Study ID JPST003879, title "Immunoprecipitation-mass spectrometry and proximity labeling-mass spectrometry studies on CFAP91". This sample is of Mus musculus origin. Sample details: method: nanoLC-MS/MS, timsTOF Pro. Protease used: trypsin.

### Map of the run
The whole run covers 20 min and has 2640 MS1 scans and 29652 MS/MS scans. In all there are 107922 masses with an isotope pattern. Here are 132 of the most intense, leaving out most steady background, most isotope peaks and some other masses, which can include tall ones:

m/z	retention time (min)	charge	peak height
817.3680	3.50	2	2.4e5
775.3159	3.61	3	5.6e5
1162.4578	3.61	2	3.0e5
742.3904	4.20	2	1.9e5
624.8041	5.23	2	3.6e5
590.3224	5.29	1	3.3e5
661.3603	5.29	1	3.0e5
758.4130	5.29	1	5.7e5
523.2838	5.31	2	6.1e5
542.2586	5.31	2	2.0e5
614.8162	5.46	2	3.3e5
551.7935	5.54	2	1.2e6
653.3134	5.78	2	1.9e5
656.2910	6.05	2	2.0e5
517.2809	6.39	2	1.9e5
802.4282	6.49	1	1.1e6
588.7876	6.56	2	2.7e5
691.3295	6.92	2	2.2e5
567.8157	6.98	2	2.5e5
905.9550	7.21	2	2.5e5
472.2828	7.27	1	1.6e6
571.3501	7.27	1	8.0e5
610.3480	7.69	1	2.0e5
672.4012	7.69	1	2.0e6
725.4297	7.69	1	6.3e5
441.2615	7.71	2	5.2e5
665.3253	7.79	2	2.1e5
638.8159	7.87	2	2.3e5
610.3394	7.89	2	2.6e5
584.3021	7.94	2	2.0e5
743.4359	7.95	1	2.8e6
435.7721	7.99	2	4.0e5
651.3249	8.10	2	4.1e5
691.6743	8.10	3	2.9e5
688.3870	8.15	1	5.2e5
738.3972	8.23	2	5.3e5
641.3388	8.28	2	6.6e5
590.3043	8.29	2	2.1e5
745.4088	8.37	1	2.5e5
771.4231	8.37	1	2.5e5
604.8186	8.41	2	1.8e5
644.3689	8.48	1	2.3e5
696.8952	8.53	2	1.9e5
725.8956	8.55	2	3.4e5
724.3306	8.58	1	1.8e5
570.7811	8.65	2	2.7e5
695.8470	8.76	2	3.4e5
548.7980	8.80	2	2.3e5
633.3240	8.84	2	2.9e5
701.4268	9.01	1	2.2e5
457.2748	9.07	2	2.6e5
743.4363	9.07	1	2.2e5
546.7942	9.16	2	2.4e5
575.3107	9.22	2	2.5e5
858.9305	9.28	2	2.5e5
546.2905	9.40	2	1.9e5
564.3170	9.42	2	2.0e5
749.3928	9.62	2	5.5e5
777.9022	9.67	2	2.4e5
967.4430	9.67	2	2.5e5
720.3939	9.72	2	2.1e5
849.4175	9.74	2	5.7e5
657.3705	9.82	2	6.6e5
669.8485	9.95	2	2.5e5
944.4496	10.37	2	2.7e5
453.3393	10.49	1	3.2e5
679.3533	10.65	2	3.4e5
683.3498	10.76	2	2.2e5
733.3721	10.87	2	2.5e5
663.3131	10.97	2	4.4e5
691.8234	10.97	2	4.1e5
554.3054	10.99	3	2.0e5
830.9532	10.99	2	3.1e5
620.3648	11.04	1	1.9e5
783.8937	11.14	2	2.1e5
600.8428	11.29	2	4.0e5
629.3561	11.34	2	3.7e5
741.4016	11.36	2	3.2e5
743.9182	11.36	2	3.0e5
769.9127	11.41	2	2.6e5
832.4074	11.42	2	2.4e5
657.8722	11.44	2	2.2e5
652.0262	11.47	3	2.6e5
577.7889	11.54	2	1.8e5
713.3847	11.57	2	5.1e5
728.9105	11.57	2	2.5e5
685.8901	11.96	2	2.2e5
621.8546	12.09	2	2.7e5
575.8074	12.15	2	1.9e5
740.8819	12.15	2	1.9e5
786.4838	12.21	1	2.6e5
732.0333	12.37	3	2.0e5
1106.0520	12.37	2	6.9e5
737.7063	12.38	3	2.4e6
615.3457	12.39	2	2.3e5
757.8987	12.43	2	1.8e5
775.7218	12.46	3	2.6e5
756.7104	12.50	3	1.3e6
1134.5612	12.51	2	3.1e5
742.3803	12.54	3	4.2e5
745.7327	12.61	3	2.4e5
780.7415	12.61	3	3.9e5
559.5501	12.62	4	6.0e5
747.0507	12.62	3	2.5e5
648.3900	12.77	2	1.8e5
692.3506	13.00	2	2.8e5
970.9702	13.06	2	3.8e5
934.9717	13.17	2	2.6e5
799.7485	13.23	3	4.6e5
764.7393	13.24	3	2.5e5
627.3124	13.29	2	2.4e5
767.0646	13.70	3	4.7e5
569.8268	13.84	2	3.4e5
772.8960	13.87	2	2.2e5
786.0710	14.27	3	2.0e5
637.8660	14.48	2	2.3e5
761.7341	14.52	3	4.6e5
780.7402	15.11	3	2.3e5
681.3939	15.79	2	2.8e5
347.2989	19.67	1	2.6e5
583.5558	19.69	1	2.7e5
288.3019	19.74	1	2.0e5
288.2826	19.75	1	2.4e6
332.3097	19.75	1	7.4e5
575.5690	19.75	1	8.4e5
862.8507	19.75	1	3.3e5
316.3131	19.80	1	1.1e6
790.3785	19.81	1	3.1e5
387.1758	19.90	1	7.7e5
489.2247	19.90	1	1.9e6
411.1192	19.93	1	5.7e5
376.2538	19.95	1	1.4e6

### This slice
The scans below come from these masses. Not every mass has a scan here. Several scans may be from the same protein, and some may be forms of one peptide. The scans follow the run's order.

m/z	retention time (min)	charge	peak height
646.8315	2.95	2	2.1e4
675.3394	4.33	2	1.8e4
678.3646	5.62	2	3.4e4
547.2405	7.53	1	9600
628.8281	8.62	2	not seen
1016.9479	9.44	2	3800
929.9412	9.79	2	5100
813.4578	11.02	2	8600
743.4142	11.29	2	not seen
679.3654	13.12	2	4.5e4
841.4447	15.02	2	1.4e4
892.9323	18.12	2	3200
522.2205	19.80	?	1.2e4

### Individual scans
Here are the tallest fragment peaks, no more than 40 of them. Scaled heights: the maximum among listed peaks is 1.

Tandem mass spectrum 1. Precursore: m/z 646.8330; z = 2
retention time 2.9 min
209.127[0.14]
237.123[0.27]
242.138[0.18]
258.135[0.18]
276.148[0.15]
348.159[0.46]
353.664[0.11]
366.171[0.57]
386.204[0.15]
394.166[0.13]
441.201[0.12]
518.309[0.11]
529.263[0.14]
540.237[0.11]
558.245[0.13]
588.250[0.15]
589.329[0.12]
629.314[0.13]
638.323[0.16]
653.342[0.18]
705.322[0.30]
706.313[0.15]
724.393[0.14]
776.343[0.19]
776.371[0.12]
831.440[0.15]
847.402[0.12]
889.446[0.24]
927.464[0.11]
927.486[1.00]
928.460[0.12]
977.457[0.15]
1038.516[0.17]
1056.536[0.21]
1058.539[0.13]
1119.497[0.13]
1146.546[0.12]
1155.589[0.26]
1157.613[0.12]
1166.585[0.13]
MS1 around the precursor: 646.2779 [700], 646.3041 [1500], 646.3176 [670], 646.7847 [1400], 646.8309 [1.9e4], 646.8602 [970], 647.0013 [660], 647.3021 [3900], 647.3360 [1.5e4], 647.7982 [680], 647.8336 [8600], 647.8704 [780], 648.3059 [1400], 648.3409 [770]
Proposed peptide: HVEPGNAAIQEK - 0.99
From: Hydroxyacylglutathione hydrolase, mitochondrial (Hagh, Q99KB8)
Labelled peaks:
209.127[0.14] [unassigned]
237.123[0.27] [unassigned]
242.138[0.18] [unassigned]
258.135[0.18] [unassigned]
276.148[0.15] [unassigned]
348.159[0.46] [b3-H2O+]
353.664[0.11] [unassigned]
366.171[0.57] [b3+]
386.204[0.15] [y3-H2O+]
394.166[0.13] [unassigned]
441.201[0.12] [unassigned]
518.309[0.11] [unassigned]
529.263[0.14] [unassigned]
540.237[0.11] [unassigned]
558.245[0.13] [unassigned]
588.250[0.15] [unassigned]
589.329[0.12] [unassigned]
629.314[0.13] [unassigned]
638.323[0.16] [precursor-NH3++]
653.342[0.18] [unassigned]
705.322[0.30] [b7+]
706.313[0.15] [unassigned]
724.393[0.14] [unassigned]
776.343[0.19] [unassigned]
776.371[0.12] [b8+]
831.440[0.15] [unassigned]
847.402[0.12] [unassigned]
889.446[0.24] [b9+]
927.464[0.11] [unassigned]
927.486[1.00] [y9+]
928.460[0.12] [unassigned]
977.457[0.15] [unassigned]
1038.516[0.17] [y10-H2O+]
1056.536[0.21] [y10+]
1058.539[0.13] [unassigned]
1119.497[0.13] [unassigned]
1146.546[0.12] [b11+]
1155.589[0.26] [y11+]
1157.613[0.12] [unassigned]
1166.585[0.13] [unassigned]

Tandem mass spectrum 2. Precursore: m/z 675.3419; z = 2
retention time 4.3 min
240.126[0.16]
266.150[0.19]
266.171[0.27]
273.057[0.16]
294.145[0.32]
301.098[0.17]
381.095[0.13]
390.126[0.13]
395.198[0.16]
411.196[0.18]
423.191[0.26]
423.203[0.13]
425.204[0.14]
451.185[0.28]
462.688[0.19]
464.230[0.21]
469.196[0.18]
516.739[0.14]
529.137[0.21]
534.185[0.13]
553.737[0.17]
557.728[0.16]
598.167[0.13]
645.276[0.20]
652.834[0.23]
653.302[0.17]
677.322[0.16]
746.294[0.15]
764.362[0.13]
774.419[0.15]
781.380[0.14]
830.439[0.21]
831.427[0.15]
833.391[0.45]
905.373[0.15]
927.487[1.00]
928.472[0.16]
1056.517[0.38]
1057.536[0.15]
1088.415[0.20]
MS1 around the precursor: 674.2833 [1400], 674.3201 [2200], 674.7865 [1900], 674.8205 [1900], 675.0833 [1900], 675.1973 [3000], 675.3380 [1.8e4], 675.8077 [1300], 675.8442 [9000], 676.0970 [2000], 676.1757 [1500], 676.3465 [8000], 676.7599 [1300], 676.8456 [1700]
Proposed peptide: (cam)-HVEPGNAAIQEK - 0.35; or something unlisted - 0.65
From: Hydroxyacylglutathione hydrolase, mitochondrial (Hagh, Q99KB8), if the peptide is right
Labelled peaks:
240.126[0.16] [unassigned]
266.150[0.19] [unassigned]
266.171[0.27] [unassigned]
273.057[0.16] [unassigned]
294.145[0.32] [unassigned]
301.098[0.17] [unassigned]
381.095[0.13] [unassigned]
390.126[0.13] [unassigned]
395.198[0.16] [a3+]
411.196[0.18] [PGNAA internal]
423.191[0.26] [unassigned]
423.203[0.13] [b3+]
425.204[0.14] [unassigned]
451.185[0.28] [unassigned]
462.688[0.19] [unassigned]
464.230[0.21] [unassigned]
469.196[0.18] [unassigned]
516.739[0.14] [unassigned]
529.137[0.21] [unassigned]
534.185[0.13] [unassigned]
553.737[0.17] [unassigned]
557.728[0.16] [unassigned]
598.167[0.13] [unassigned]
645.276[0.20] [unassigned]
652.834[0.23] [unassigned]
653.302[0.17] [unassigned]
677.322[0.16] [unassigned]
746.294[0.15] [unassigned]
764.362[0.13] [unassigned]
774.419[0.15] [unassigned]
781.380[0.14] [unassigned]
830.439[0.21] [y8+]
831.427[0.15] [unassigned]
833.391[0.45] [b8+]
905.373[0.15] [unassigned]
927.487[1.00] [y9+]
928.472[0.16] [b9-H2O+]
1056.517[0.38] [y10+]
1057.536[0.15] [unassigned]
1088.415[0.20] [unassigned]

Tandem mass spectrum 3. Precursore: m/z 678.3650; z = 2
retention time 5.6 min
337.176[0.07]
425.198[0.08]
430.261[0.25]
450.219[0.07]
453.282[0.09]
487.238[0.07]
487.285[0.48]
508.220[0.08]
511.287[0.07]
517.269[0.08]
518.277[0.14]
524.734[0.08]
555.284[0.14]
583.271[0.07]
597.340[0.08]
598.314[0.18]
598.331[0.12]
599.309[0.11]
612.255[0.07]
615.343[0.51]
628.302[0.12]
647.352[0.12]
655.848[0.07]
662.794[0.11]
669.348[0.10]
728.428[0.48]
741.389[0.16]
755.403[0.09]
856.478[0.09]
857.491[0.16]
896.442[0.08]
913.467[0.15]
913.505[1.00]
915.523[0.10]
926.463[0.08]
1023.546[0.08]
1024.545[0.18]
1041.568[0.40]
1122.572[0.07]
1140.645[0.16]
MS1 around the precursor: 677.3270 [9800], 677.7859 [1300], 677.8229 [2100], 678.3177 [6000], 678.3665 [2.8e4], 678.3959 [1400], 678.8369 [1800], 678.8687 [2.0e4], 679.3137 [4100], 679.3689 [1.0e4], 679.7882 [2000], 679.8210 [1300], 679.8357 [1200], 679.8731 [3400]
Proposed peptide: (cam)-GTVQGQLQGPVSK - 0.70; or something unlisted - 0.30
From: Acylphosphatase-1 (Acyp1, P56376), if the peptide is right
Labelled peaks:
337.176[0.07] [unassigned]
425.198[0.08] [unassigned]
430.261[0.25] [y4+]
450.219[0.07] [unassigned]
453.282[0.09] [unassigned]
487.238[0.07] [unassigned]
487.285[0.48] [y5+]
508.220[0.08] [unassigned]
511.287[0.07] [unassigned]
517.269[0.08] [unassigned]
518.277[0.14] [unassigned]
524.734[0.08] [unassigned]
555.284[0.14] [unassigned]
583.271[0.07] [unassigned]
597.340[0.08] [y6-H2O+]
598.314[0.18] [y6-NH3+]
598.331[0.12] [unassigned]
599.309[0.11] [unassigned]
612.255[0.07] [unassigned]
615.343[0.51] [y6+]
628.302[0.12] [b6+]
647.352[0.12] [unassigned]
655.848[0.07] [unassigned]
662.794[0.11] [unassigned]
669.348[0.10] [precursor-H2O++]
728.428[0.48] [y7+]
741.389[0.16] [b7+]
755.403[0.09] [unassigned]
856.478[0.09] [y8+]
857.491[0.16] [unassigned]
896.442[0.08] [unassigned]
913.467[0.15] [unassigned]
913.505[1.00] [y9+]
915.523[0.10] [unassigned]
926.463[0.08] [b9+]
1023.546[0.08] [y10-H2O+]
1024.545[0.18] [y10-NH3+]
1041.568[0.40] [y10+]
1122.572[0.07] [b11+]
1140.645[0.16] [y11+]

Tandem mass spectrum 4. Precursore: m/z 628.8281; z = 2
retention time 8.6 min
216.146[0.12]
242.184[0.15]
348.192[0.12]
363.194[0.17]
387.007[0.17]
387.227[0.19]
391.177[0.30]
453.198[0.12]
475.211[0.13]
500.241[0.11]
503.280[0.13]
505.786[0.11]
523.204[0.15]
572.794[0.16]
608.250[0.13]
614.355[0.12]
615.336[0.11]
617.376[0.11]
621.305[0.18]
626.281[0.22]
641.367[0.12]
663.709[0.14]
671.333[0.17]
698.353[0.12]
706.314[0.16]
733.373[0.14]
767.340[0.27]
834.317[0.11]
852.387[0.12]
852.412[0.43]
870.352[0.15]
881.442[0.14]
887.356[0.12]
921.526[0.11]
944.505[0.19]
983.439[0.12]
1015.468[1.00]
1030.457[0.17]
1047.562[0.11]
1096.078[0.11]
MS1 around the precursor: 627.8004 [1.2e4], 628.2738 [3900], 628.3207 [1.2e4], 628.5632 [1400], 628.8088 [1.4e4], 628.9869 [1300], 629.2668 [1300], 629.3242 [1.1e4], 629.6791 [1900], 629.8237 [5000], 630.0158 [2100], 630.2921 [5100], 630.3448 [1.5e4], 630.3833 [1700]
Proposed peptide: KIYGGLFSEDK - 0.90
From: Serine/threonine-protein kinase 31 (Stk31, Q99MW1)
Labelled peaks:
216.146[0.12] [unassigned]
242.184[0.15] [b2+]
348.192[0.12] [LFS internal]
363.194[0.17] [unassigned]
387.007[0.17] [unassigned]
387.227[0.19] [unassigned]
391.177[0.30] [y3+]
453.198[0.12] [unassigned]
475.211[0.13] [unassigned]
500.241[0.11] [unassigned]
503.280[0.13] [unassigned]
505.786[0.11] [unassigned]
523.204[0.15] [unassigned]
572.794[0.16] [unassigned]
608.250[0.13] [y5-NH3+]
614.355[0.12] [b6-H2O+]
615.336[0.11] [unassigned]
617.376[0.11] [unassigned]
621.305[0.18] [unassigned]
626.281[0.22] [unassigned]
641.367[0.12] [unassigned]
663.709[0.14] [unassigned]
671.333[0.17] [unassigned]
698.353[0.12] [unassigned]
706.314[0.16] [unassigned]
733.373[0.14] [unassigned]
767.340[0.27] [unassigned]
834.317[0.11] [unassigned]
852.387[0.12] [unassigned]
852.412[0.43] [y8+]
870.352[0.15] [unassigned]
881.442[0.14] [unassigned]
887.356[0.12] [unassigned]
921.526[0.11] [unassigned]
944.505[0.19] [unassigned]
983.439[0.12] [unassigned]
1015.468[1.00] [y9+]
1030.457[0.17] [unassigned]
1047.562[0.11] [unassigned]
1096.078[0.11] [unassigned]

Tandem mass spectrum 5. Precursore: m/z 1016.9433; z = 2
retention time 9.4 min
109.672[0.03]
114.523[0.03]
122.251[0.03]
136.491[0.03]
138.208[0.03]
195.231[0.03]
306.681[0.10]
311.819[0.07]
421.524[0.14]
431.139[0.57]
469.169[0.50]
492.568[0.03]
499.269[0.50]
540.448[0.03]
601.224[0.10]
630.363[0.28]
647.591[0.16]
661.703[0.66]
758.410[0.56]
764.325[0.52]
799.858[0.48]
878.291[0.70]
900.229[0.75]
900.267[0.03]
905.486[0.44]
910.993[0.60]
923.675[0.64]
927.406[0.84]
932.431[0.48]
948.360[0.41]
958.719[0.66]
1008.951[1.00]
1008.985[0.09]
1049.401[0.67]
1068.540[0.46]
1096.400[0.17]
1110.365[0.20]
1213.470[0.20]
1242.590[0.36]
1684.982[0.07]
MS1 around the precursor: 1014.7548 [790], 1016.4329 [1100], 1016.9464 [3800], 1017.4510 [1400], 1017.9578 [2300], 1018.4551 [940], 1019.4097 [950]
Proposed peptide: NSSVC(cam)ENSSYFQQLQNK - 0.90
From: 7-methylguanosine phosphate-specific 5'-nucleotidase (Nt5c3b, Q3UFY7)
Labelled peaks:
109.672[0.03] [unassigned]
114.523[0.03] [unassigned]
122.251[0.03] [unassigned]
136.491[0.03] [unassigned]
138.208[0.03] [unassigned]
195.231[0.03] [unassigned]
306.681[0.10] [unassigned]
311.819[0.07] [unassigned]
421.524[0.14] [unassigned]
431.139[0.57] [unassigned]
469.169[0.50] [unassigned]
492.568[0.03] [unassigned]
499.269[0.50] [unassigned]
540.448[0.03] [unassigned]
601.224[0.10] [unassigned]
630.363[0.28] [y5+]
647.591[0.16] [unassigned]
661.703[0.66] [unassigned]
758.410[0.56] [y6+]
764.325[0.52] [unassigned]
799.858[0.48] [unassigned]
878.291[0.70] [unassigned]
900.229[0.75] [unassigned]
900.267[0.03] [unassigned]
905.486[0.44] [y7+]
910.993[0.60] [unassigned]
923.675[0.64] [unassigned]
927.406[0.84] [unassigned]
932.431[0.48] [unassigned]
948.360[0.41] [unassigned]
958.719[0.66] [unassigned]
1008.951[1.00] [unassigned]
1008.985[0.09] [unassigned]
1049.401[0.67] [unassigned]
1068.540[0.46] [y8+]
1096.400[0.17] [unassigned]
1110.365[0.20] [unassigned]
1213.470[0.20] [unassigned]
1242.590[0.36] [y10+]
1684.982[0.07] [unassigned]

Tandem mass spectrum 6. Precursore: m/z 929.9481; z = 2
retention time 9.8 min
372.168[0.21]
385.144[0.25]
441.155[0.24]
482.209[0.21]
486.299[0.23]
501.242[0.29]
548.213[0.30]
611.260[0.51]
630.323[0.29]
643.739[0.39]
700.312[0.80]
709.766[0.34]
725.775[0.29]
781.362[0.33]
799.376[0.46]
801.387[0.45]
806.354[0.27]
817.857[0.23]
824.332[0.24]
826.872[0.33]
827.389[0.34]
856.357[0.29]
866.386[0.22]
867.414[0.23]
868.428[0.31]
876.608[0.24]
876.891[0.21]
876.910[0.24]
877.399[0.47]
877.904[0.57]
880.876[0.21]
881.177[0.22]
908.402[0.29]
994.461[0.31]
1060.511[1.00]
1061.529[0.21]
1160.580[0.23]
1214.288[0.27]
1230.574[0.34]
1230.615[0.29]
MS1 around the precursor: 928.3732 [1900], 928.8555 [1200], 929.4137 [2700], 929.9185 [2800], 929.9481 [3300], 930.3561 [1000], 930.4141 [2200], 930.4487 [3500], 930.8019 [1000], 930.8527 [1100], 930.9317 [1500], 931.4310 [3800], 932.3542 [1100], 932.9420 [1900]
Proposed peptide: EQLEEAVEPDITQETK - 0.90
From: Cancer-associated gene 1 protein homolog (Cage1, Q5IR70)
Labelled peaks:
372.168[0.21] [unassigned]
385.144[0.25] [unassigned]
441.155[0.24] [unassigned]
482.209[0.21] [unassigned]
486.299[0.23] [unassigned]
501.242[0.29] [unassigned]
548.213[0.30] [unassigned]
611.260[0.51] [b5-H2O+]
630.323[0.29] [unassigned]
643.739[0.39] [unassigned]
700.312[0.80] [b6+]
709.766[0.34] [unassigned]
725.775[0.29] [unassigned]
781.362[0.33] [b7-H2O+]
799.376[0.46] [b7+]
801.387[0.45] [unassigned]
806.354[0.27] [unassigned]
817.857[0.23] [unassigned]
824.332[0.24] [unassigned]
826.872[0.33] [unassigned]
827.389[0.34] [unassigned]
856.357[0.29] [unassigned]
866.386[0.22] [unassigned]
867.414[0.23] [unassigned]
868.428[0.31] [unassigned]
876.608[0.24] [unassigned]
876.891[0.21] [unassigned]
876.910[0.24] [unassigned]
877.399[0.47] [unassigned]
877.904[0.57] [unassigned]
880.876[0.21] [unassigned]
881.177[0.22] [unassigned]
908.402[0.29] [unassigned]
994.461[0.31] [unassigned]
1060.511[1.00] [y9+]
1061.529[0.21] [unassigned]
1160.580[0.23] [unassigned]
1214.288[0.27] [unassigned]
1230.574[0.34] [unassigned]
1230.615[0.29] [y11+]

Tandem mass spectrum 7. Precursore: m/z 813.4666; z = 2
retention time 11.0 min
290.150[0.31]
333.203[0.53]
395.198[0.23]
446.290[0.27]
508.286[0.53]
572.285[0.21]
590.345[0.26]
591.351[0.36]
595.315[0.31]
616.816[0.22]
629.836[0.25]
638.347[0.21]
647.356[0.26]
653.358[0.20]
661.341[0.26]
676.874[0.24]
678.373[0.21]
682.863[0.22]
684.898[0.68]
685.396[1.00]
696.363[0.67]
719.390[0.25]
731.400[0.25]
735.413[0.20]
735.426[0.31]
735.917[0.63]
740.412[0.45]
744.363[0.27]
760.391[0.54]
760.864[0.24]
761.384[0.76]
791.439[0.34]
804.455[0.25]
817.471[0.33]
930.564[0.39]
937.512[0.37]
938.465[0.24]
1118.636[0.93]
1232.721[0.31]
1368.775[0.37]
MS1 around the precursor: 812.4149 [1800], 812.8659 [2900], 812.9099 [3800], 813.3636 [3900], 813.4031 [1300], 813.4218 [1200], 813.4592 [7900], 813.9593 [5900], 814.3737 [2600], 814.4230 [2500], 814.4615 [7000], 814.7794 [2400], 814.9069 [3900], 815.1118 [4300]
Proposed peptide: (cam)-VTHLSTLQVGSLSVK - 0.75; or something unlisted - 0.25
From: Hydroxyacylglutathione hydrolase, mitochondrial (Hagh, Q99KB8), if the peptide is right
Labelled peaks:
290.150[0.31] [unassigned]
333.203[0.53] [unassigned]
395.198[0.23] [b3+]
446.290[0.27] [y4+]
508.286[0.53] [b4+]
572.285[0.21] [unassigned]
590.345[0.26] [y6+]
591.351[0.36] [unassigned]
595.315[0.31] [b5+]
616.816[0.22] [unassigned]
629.836[0.25] [unassigned]
638.347[0.21] [b12-H2O++]
647.356[0.26] [b12++]
653.358[0.20] [unassigned]
661.341[0.26] [unassigned]
676.874[0.24] [unassigned]
678.373[0.21] [unassigned]
682.863[0.22] [unassigned]
684.898[0.68] [y13++]
685.396[1.00] [y13++ iso1]
696.363[0.67] [b6+]
719.390[0.25] [unassigned]
731.400[0.25] [b14-H2O++]
735.413[0.20] [unassigned]
735.426[0.31] [y14++]
735.917[0.63] [unassigned]
740.412[0.45] [b14++]
744.363[0.27] [unassigned]
760.391[0.54] [unassigned]
760.864[0.24] [unassigned]
761.384[0.76] [unassigned]
791.439[0.34] [b7-H2O+]
804.455[0.25] [precursor-H2O++]
817.471[0.33] [y8+]
930.564[0.39] [y9+]
937.512[0.37] [b8+]
938.465[0.24] [unassigned]
1118.636[0.93] [y11+]
1232.721[0.31] [unassigned]
1368.775[0.37] [y13+]

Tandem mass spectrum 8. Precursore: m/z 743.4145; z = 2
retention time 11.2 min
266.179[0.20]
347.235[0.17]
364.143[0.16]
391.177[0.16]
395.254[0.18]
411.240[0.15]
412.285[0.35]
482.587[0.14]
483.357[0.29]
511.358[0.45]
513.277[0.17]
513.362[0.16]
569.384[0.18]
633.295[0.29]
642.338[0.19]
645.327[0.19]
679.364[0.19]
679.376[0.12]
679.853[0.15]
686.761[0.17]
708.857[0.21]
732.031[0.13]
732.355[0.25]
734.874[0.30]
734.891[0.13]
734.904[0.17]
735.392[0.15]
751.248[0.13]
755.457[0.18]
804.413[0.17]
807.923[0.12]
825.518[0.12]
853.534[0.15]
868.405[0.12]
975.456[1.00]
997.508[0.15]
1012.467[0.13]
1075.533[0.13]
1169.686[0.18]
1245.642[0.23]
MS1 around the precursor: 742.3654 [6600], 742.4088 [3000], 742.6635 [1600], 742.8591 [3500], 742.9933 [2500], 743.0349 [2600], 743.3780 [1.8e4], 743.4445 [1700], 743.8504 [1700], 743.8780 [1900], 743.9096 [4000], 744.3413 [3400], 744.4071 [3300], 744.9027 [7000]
Proposed peptide: KLGLVGWVQNTDR - 0.90
From: Acylphosphatase-1 (Acyp1, P56376)
Labelled peaks:
266.179[0.20] [unassigned]
347.235[0.17] [unassigned]
364.143[0.16] [unassigned]
391.177[0.16] [unassigned]
395.254[0.18] [unassigned]
411.240[0.15] [unassigned]
412.285[0.35] [b4+]
482.587[0.14] [unassigned]
483.357[0.29] [unassigned]
511.358[0.45] [b5+]
513.277[0.17] [unassigned]
513.362[0.16] [unassigned]
569.384[0.18] [unassigned]
633.295[0.29] [y5+]
642.338[0.19] [unassigned]
645.327[0.19] [unassigned]
679.364[0.19] [y12++]
679.376[0.12] [unassigned]
679.853[0.15] [unassigned]
686.761[0.17] [unassigned]
708.857[0.21] [unassigned]
732.031[0.13] [unassigned]
732.355[0.25] [y6+]
734.874[0.30] [unassigned]
734.891[0.13] [unassigned]
734.904[0.17] [precursor-NH3++]
735.392[0.15] [unassigned]
751.248[0.13] [unassigned]
755.457[0.18] [unassigned]
804.413[0.17] [unassigned]
807.923[0.12] [unassigned]
825.518[0.12] [unassigned]
853.534[0.15] [b8+]
868.405[0.12] [unassigned]
975.456[1.00] [y8+]
997.508[0.15] [unassigned]
1012.467[0.13] [unassigned]
1075.533[0.13] [unassigned]
1169.686[0.18] [unassigned]
1245.642[0.23] [unassigned]

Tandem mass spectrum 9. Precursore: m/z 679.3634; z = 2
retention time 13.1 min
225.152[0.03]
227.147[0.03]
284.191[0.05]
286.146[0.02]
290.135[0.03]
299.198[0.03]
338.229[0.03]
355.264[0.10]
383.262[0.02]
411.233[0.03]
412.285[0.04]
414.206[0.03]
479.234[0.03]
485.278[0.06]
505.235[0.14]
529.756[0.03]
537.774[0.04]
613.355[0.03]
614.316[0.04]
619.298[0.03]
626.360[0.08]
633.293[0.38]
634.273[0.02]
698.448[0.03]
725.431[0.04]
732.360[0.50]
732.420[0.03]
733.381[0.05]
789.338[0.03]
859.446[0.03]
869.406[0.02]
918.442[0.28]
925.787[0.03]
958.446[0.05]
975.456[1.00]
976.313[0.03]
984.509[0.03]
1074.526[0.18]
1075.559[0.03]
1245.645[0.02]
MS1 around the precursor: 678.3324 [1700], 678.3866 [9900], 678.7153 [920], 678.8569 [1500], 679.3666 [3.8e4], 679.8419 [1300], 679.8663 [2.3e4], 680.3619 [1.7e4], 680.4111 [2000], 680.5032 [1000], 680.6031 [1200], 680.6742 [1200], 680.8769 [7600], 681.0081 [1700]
Compared with scan 8, the neutral mass is about 128.10 Da lighter. The peaks in common include that scan's y5+, y6+ and y8+. Moved by the same mass: scan 8's b4+ to 284.191 (b3+ here), b5+ to 383.262 (b4+ here), b8+ to 725.431 (b7+ here).
Proposed peptide: LGLVGWVQNTDR - 0.99
From: Acylphosphatase-1 (Acyp1, P56376)
Labelled peaks:
225.152[0.03] [unassigned]
227.147[0.03] [unassigned]
284.191[0.05] [b3+]
286.146[0.02] [unassigned]
290.135[0.03] [unassigned]
299.198[0.03] [unassigned]
338.229[0.03] [unassigned]
355.264[0.10] [unassigned]
383.262[0.02] [b4+]
411.233[0.03] [unassigned]
412.285[0.04] [unassigned]
414.206[0.03] [unassigned]
479.234[0.03] [y8-H2O++]
485.278[0.06] [unassigned]
505.235[0.14] [y4+]
529.756[0.03] [unassigned]
537.774[0.04] [y9++]
613.355[0.03] [unassigned]
614.316[0.04] [y11-NH3++]
619.298[0.03] [unassigned]
626.360[0.08] [b6+]
633.293[0.38] [y5+]
634.273[0.02] [unassigned]
698.448[0.03] [unassigned]
725.431[0.04] [b7+]
732.360[0.50] [y6+]
732.420[0.03] [unassigned]
733.381[0.05] [unassigned]
789.338[0.03] [unassigned]
859.446[0.03] [unassigned]
869.406[0.02] [unassigned]
918.442[0.28] [y7+]
925.787[0.03] [unassigned]
958.446[0.05] [y8-NH3+]
975.456[1.00] [y8+]
976.313[0.03] [unassigned]
984.509[0.03] [unassigned]
1074.526[0.18] [y9+]
1075.559[0.03] [unassigned]
1245.645[0.02] [unassigned]

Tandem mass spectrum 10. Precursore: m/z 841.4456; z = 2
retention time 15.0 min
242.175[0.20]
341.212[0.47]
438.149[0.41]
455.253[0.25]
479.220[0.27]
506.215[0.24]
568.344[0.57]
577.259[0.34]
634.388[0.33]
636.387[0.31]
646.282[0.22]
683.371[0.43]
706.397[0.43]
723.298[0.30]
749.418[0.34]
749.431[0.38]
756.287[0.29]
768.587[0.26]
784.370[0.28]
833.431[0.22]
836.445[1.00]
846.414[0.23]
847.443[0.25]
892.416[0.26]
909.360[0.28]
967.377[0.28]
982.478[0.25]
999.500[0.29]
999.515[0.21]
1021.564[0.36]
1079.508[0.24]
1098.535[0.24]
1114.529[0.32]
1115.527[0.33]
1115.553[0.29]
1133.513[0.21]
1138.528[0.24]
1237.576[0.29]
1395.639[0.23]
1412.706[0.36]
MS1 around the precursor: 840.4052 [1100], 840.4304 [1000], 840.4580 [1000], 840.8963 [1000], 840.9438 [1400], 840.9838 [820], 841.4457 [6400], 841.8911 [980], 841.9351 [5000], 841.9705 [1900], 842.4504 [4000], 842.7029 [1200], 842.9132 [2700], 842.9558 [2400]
Proposed peptide: (cam)-VIANLDYSDFQIVK - 0.75; or something unlisted - 0.25
From: Acylphosphatase-1 (Acyp1, P56376), if the peptide is right
Labelled peaks:
242.175[0.20] [unassigned]
341.212[0.47] [b3+]
438.149[0.41] [unassigned]
455.253[0.25] [b4+]
479.220[0.27] [unassigned]
506.215[0.24] [unassigned]
568.344[0.57] [b5+]
577.259[0.34] [unassigned]
634.388[0.33] [y5+]
636.387[0.31] [unassigned]
646.282[0.22] [unassigned]
683.371[0.43] [b6+]
706.397[0.43] [unassigned]
723.298[0.30] [unassigned]
749.418[0.34] [y6+]
749.431[0.38] [unassigned]
756.287[0.29] [unassigned]
768.587[0.26] [unassigned]
784.370[0.28] [unassigned]
833.431[0.22] [unassigned]
836.445[1.00] [y7+]
846.414[0.23] [unassigned]
847.443[0.25] [unassigned]
892.416[0.26] [unassigned]
909.360[0.28] [unassigned]
967.377[0.28] [unassigned]
982.478[0.25] [y8-NH3+]
999.500[0.29] [unassigned]
999.515[0.21] [y8+]
1021.564[0.36] [unassigned]
1079.508[0.24] [unassigned]
1098.535[0.24] [unassigned]
1114.529[0.32] [y9+]
1115.527[0.33] [y9+ iso1]
1115.553[0.29] [unassigned]
1133.513[0.21] [unassigned]
1138.528[0.24] [unassigned]
1237.576[0.29] [unassigned]
1395.639[0.23] [unassigned]
1412.706[0.36] [y12+]

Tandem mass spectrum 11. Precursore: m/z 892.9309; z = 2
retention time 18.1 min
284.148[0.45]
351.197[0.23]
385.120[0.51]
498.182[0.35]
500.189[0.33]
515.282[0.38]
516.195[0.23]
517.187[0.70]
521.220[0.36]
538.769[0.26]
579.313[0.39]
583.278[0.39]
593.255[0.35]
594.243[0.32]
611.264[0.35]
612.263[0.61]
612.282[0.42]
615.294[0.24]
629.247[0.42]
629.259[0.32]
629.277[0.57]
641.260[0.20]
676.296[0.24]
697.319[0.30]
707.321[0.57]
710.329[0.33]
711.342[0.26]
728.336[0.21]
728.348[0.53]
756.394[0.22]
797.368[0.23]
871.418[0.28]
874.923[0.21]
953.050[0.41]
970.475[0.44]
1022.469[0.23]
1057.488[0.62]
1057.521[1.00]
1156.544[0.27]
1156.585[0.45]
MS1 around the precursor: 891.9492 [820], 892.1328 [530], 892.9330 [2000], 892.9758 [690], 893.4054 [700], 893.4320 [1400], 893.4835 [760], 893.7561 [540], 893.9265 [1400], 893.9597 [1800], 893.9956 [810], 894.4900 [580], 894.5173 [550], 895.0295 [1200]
Proposed peptide: (ac)-AEGDTLVSVDYEIFGK - 0.90
From: Acylphosphatase-1 (Acyp1, P56376)
Labelled peaks:
284.148[0.45] [unassigned]
351.197[0.23] [y3+]
385.120[0.51] [unassigned]
498.182[0.35] [b5-H2O+]
500.189[0.33] [unassigned]
515.282[0.38] [unassigned]
516.195[0.23] [b5+]
517.187[0.70] [unassigned]
521.220[0.36] [DYEI internal]
538.769[0.26] [unassigned]
579.313[0.39] [unassigned]
583.278[0.39] [unassigned]
593.255[0.35] [unassigned]
594.243[0.32] [unassigned]
611.264[0.35] [b6-H2O+]
612.263[0.61] [unassigned]
612.282[0.42] [unassigned]
615.294[0.24] [unassigned]
629.247[0.42] [unassigned]
629.259[0.32] [unassigned]
629.277[0.57] [b6+]
641.260[0.20] [unassigned]
676.296[0.24] [unassigned]
697.319[0.30] [unassigned]
707.321[0.57] [unassigned]
710.329[0.33] [b7-H2O+]
711.342[0.26] [unassigned]
728.336[0.21] [unassigned]
728.348[0.53] [b7+]
756.394[0.22] [y6+]
797.368[0.23] [b8-H2O+]
871.418[0.28] [y7+]
874.923[0.21] [unassigned]
953.050[0.41] [unassigned]
970.475[0.44] [y8+]
1022.469[0.23] [unassigned]
1057.488[0.62] [unassigned]
1057.521[1.00] [y9+]
1156.544[0.27] [unassigned]
1156.585[0.45] [y10+]

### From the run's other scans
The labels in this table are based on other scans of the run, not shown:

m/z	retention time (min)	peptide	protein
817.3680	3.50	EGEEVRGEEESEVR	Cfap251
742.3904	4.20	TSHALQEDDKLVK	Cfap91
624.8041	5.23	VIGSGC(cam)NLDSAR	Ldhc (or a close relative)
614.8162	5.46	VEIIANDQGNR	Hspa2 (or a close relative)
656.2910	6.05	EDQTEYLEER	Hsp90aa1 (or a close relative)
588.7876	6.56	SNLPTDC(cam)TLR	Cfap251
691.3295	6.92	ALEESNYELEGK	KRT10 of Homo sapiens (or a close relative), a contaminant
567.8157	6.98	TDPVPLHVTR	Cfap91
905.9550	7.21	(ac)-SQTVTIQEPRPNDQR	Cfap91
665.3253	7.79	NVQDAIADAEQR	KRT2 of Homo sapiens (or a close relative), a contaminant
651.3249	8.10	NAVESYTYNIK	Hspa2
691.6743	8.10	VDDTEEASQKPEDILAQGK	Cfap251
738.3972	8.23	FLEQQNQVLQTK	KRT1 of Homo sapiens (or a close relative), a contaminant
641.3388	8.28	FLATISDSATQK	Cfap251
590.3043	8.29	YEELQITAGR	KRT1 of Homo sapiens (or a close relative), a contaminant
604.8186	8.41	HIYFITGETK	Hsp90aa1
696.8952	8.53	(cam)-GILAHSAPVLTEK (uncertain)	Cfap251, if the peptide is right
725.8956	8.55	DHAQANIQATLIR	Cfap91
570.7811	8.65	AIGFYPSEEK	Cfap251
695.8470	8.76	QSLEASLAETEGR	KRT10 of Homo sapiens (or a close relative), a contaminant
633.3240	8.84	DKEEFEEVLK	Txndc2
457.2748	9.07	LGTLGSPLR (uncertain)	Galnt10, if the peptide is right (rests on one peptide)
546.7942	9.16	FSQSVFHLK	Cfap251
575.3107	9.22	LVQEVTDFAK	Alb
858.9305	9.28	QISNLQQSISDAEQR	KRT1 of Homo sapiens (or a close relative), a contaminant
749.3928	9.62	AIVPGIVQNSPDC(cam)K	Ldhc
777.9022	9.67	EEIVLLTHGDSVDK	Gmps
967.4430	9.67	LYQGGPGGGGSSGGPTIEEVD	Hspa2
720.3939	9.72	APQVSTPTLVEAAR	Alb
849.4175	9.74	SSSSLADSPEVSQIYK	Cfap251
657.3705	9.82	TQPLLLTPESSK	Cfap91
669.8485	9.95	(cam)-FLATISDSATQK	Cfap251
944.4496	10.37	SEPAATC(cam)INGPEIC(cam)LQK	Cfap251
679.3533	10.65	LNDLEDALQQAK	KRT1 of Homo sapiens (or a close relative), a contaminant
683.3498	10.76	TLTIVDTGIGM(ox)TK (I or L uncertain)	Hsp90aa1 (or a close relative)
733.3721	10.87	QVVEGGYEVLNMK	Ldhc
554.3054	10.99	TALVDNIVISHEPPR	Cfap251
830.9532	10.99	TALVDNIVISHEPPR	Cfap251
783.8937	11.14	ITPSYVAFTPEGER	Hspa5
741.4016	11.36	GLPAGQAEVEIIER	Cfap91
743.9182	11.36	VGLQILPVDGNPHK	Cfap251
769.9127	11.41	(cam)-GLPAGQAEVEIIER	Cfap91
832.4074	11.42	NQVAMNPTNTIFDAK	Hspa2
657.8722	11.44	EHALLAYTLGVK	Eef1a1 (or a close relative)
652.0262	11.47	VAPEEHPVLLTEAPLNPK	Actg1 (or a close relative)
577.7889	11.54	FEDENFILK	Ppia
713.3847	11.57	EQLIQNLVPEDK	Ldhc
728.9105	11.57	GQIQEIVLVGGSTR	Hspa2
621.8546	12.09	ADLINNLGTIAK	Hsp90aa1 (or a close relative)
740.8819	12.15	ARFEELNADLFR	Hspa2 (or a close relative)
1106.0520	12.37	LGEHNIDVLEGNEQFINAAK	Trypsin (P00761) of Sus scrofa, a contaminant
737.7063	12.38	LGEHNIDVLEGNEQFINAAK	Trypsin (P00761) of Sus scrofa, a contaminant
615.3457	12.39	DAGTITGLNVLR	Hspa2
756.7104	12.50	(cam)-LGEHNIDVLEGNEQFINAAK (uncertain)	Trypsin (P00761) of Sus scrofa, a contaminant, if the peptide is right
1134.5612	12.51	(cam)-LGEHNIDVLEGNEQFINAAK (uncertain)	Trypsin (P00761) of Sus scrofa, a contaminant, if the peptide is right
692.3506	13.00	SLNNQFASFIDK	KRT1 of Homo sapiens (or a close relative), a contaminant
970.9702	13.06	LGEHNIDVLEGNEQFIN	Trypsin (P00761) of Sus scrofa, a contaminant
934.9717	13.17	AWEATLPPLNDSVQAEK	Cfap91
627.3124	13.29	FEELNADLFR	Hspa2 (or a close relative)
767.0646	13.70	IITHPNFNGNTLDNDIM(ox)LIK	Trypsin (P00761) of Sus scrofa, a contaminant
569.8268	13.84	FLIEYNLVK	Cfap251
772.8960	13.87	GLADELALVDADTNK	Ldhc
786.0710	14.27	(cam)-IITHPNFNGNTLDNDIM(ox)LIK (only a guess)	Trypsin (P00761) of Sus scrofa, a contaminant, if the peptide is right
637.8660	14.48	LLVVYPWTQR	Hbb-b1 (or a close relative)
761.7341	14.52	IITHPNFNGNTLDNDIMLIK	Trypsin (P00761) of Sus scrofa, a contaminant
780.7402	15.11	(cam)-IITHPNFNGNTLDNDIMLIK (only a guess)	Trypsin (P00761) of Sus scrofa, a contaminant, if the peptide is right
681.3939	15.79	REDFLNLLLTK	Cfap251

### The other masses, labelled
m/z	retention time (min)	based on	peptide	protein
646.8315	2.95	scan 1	HVEPGNAAIQEK	Hagh
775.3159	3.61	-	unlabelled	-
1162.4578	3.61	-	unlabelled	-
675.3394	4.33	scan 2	(cam)-HVEPGNAAIQEK (only a guess)	Hagh, if the peptide is right
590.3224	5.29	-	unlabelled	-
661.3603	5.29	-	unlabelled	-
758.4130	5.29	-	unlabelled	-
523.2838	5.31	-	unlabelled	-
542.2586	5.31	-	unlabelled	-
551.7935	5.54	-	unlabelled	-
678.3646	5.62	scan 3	(cam)-GTVQGQLQGPVSK (uncertain)	Acyp1, if the peptide is right
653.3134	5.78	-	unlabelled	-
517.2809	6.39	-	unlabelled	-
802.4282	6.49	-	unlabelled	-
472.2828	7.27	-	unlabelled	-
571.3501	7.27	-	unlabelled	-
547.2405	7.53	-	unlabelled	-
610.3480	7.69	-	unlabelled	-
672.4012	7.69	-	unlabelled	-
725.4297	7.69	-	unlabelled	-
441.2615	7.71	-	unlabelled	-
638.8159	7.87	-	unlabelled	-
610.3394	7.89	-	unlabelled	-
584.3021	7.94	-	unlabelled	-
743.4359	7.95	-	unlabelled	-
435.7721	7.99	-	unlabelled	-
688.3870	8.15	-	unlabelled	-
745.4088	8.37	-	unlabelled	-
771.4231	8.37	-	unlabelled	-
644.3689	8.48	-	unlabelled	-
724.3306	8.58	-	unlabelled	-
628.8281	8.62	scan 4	KIYGGLFSEDK	Stk31
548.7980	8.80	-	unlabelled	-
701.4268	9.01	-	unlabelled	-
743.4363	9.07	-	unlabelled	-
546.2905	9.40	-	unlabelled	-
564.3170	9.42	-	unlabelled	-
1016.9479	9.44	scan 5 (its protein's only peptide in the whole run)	NSSVC(cam)ENSSYFQQLQNK	Nt5c3b (rests on one peptide)
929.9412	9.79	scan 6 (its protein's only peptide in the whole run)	EQLEEAVEPDITQETK	Cage1 (rests on one peptide)
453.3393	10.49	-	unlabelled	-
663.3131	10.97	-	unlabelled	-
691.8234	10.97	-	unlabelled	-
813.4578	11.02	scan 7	(cam)-VTHLSTLQVGSLSVK (uncertain)	Hagh, if the peptide is right
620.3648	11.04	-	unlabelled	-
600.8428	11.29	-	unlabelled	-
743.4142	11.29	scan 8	KLGLVGWVQNTDR	Acyp1
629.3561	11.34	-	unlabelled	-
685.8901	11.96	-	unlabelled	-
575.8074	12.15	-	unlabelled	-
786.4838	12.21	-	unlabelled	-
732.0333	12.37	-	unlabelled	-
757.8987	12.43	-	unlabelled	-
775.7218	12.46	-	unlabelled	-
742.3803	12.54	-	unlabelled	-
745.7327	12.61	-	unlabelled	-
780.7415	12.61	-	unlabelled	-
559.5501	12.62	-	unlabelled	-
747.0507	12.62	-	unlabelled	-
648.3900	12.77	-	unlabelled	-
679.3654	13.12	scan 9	LGLVGWVQNTDR	Acyp1
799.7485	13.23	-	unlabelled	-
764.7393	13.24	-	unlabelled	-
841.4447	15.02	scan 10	(cam)-VIANLDYSDFQIVK (uncertain)	Acyp1, if the peptide is right
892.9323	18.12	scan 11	(ac)-AEGDTLVSVDYEIFGK	Acyp1
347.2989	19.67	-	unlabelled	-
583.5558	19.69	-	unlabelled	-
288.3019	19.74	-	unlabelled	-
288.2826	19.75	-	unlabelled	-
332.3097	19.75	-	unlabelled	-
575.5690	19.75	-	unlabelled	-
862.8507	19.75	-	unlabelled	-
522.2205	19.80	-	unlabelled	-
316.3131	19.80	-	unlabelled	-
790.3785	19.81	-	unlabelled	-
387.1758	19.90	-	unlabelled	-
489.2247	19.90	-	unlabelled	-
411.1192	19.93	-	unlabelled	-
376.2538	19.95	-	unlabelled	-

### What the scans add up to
- Scans 8, 9 and 11: 3 peptides of Acylphosphatase-1 (Acyp1, P56376). These scans cover residues 2-17 and 33-45 of its 99 residues. Scans 3 and 10 may belong here too.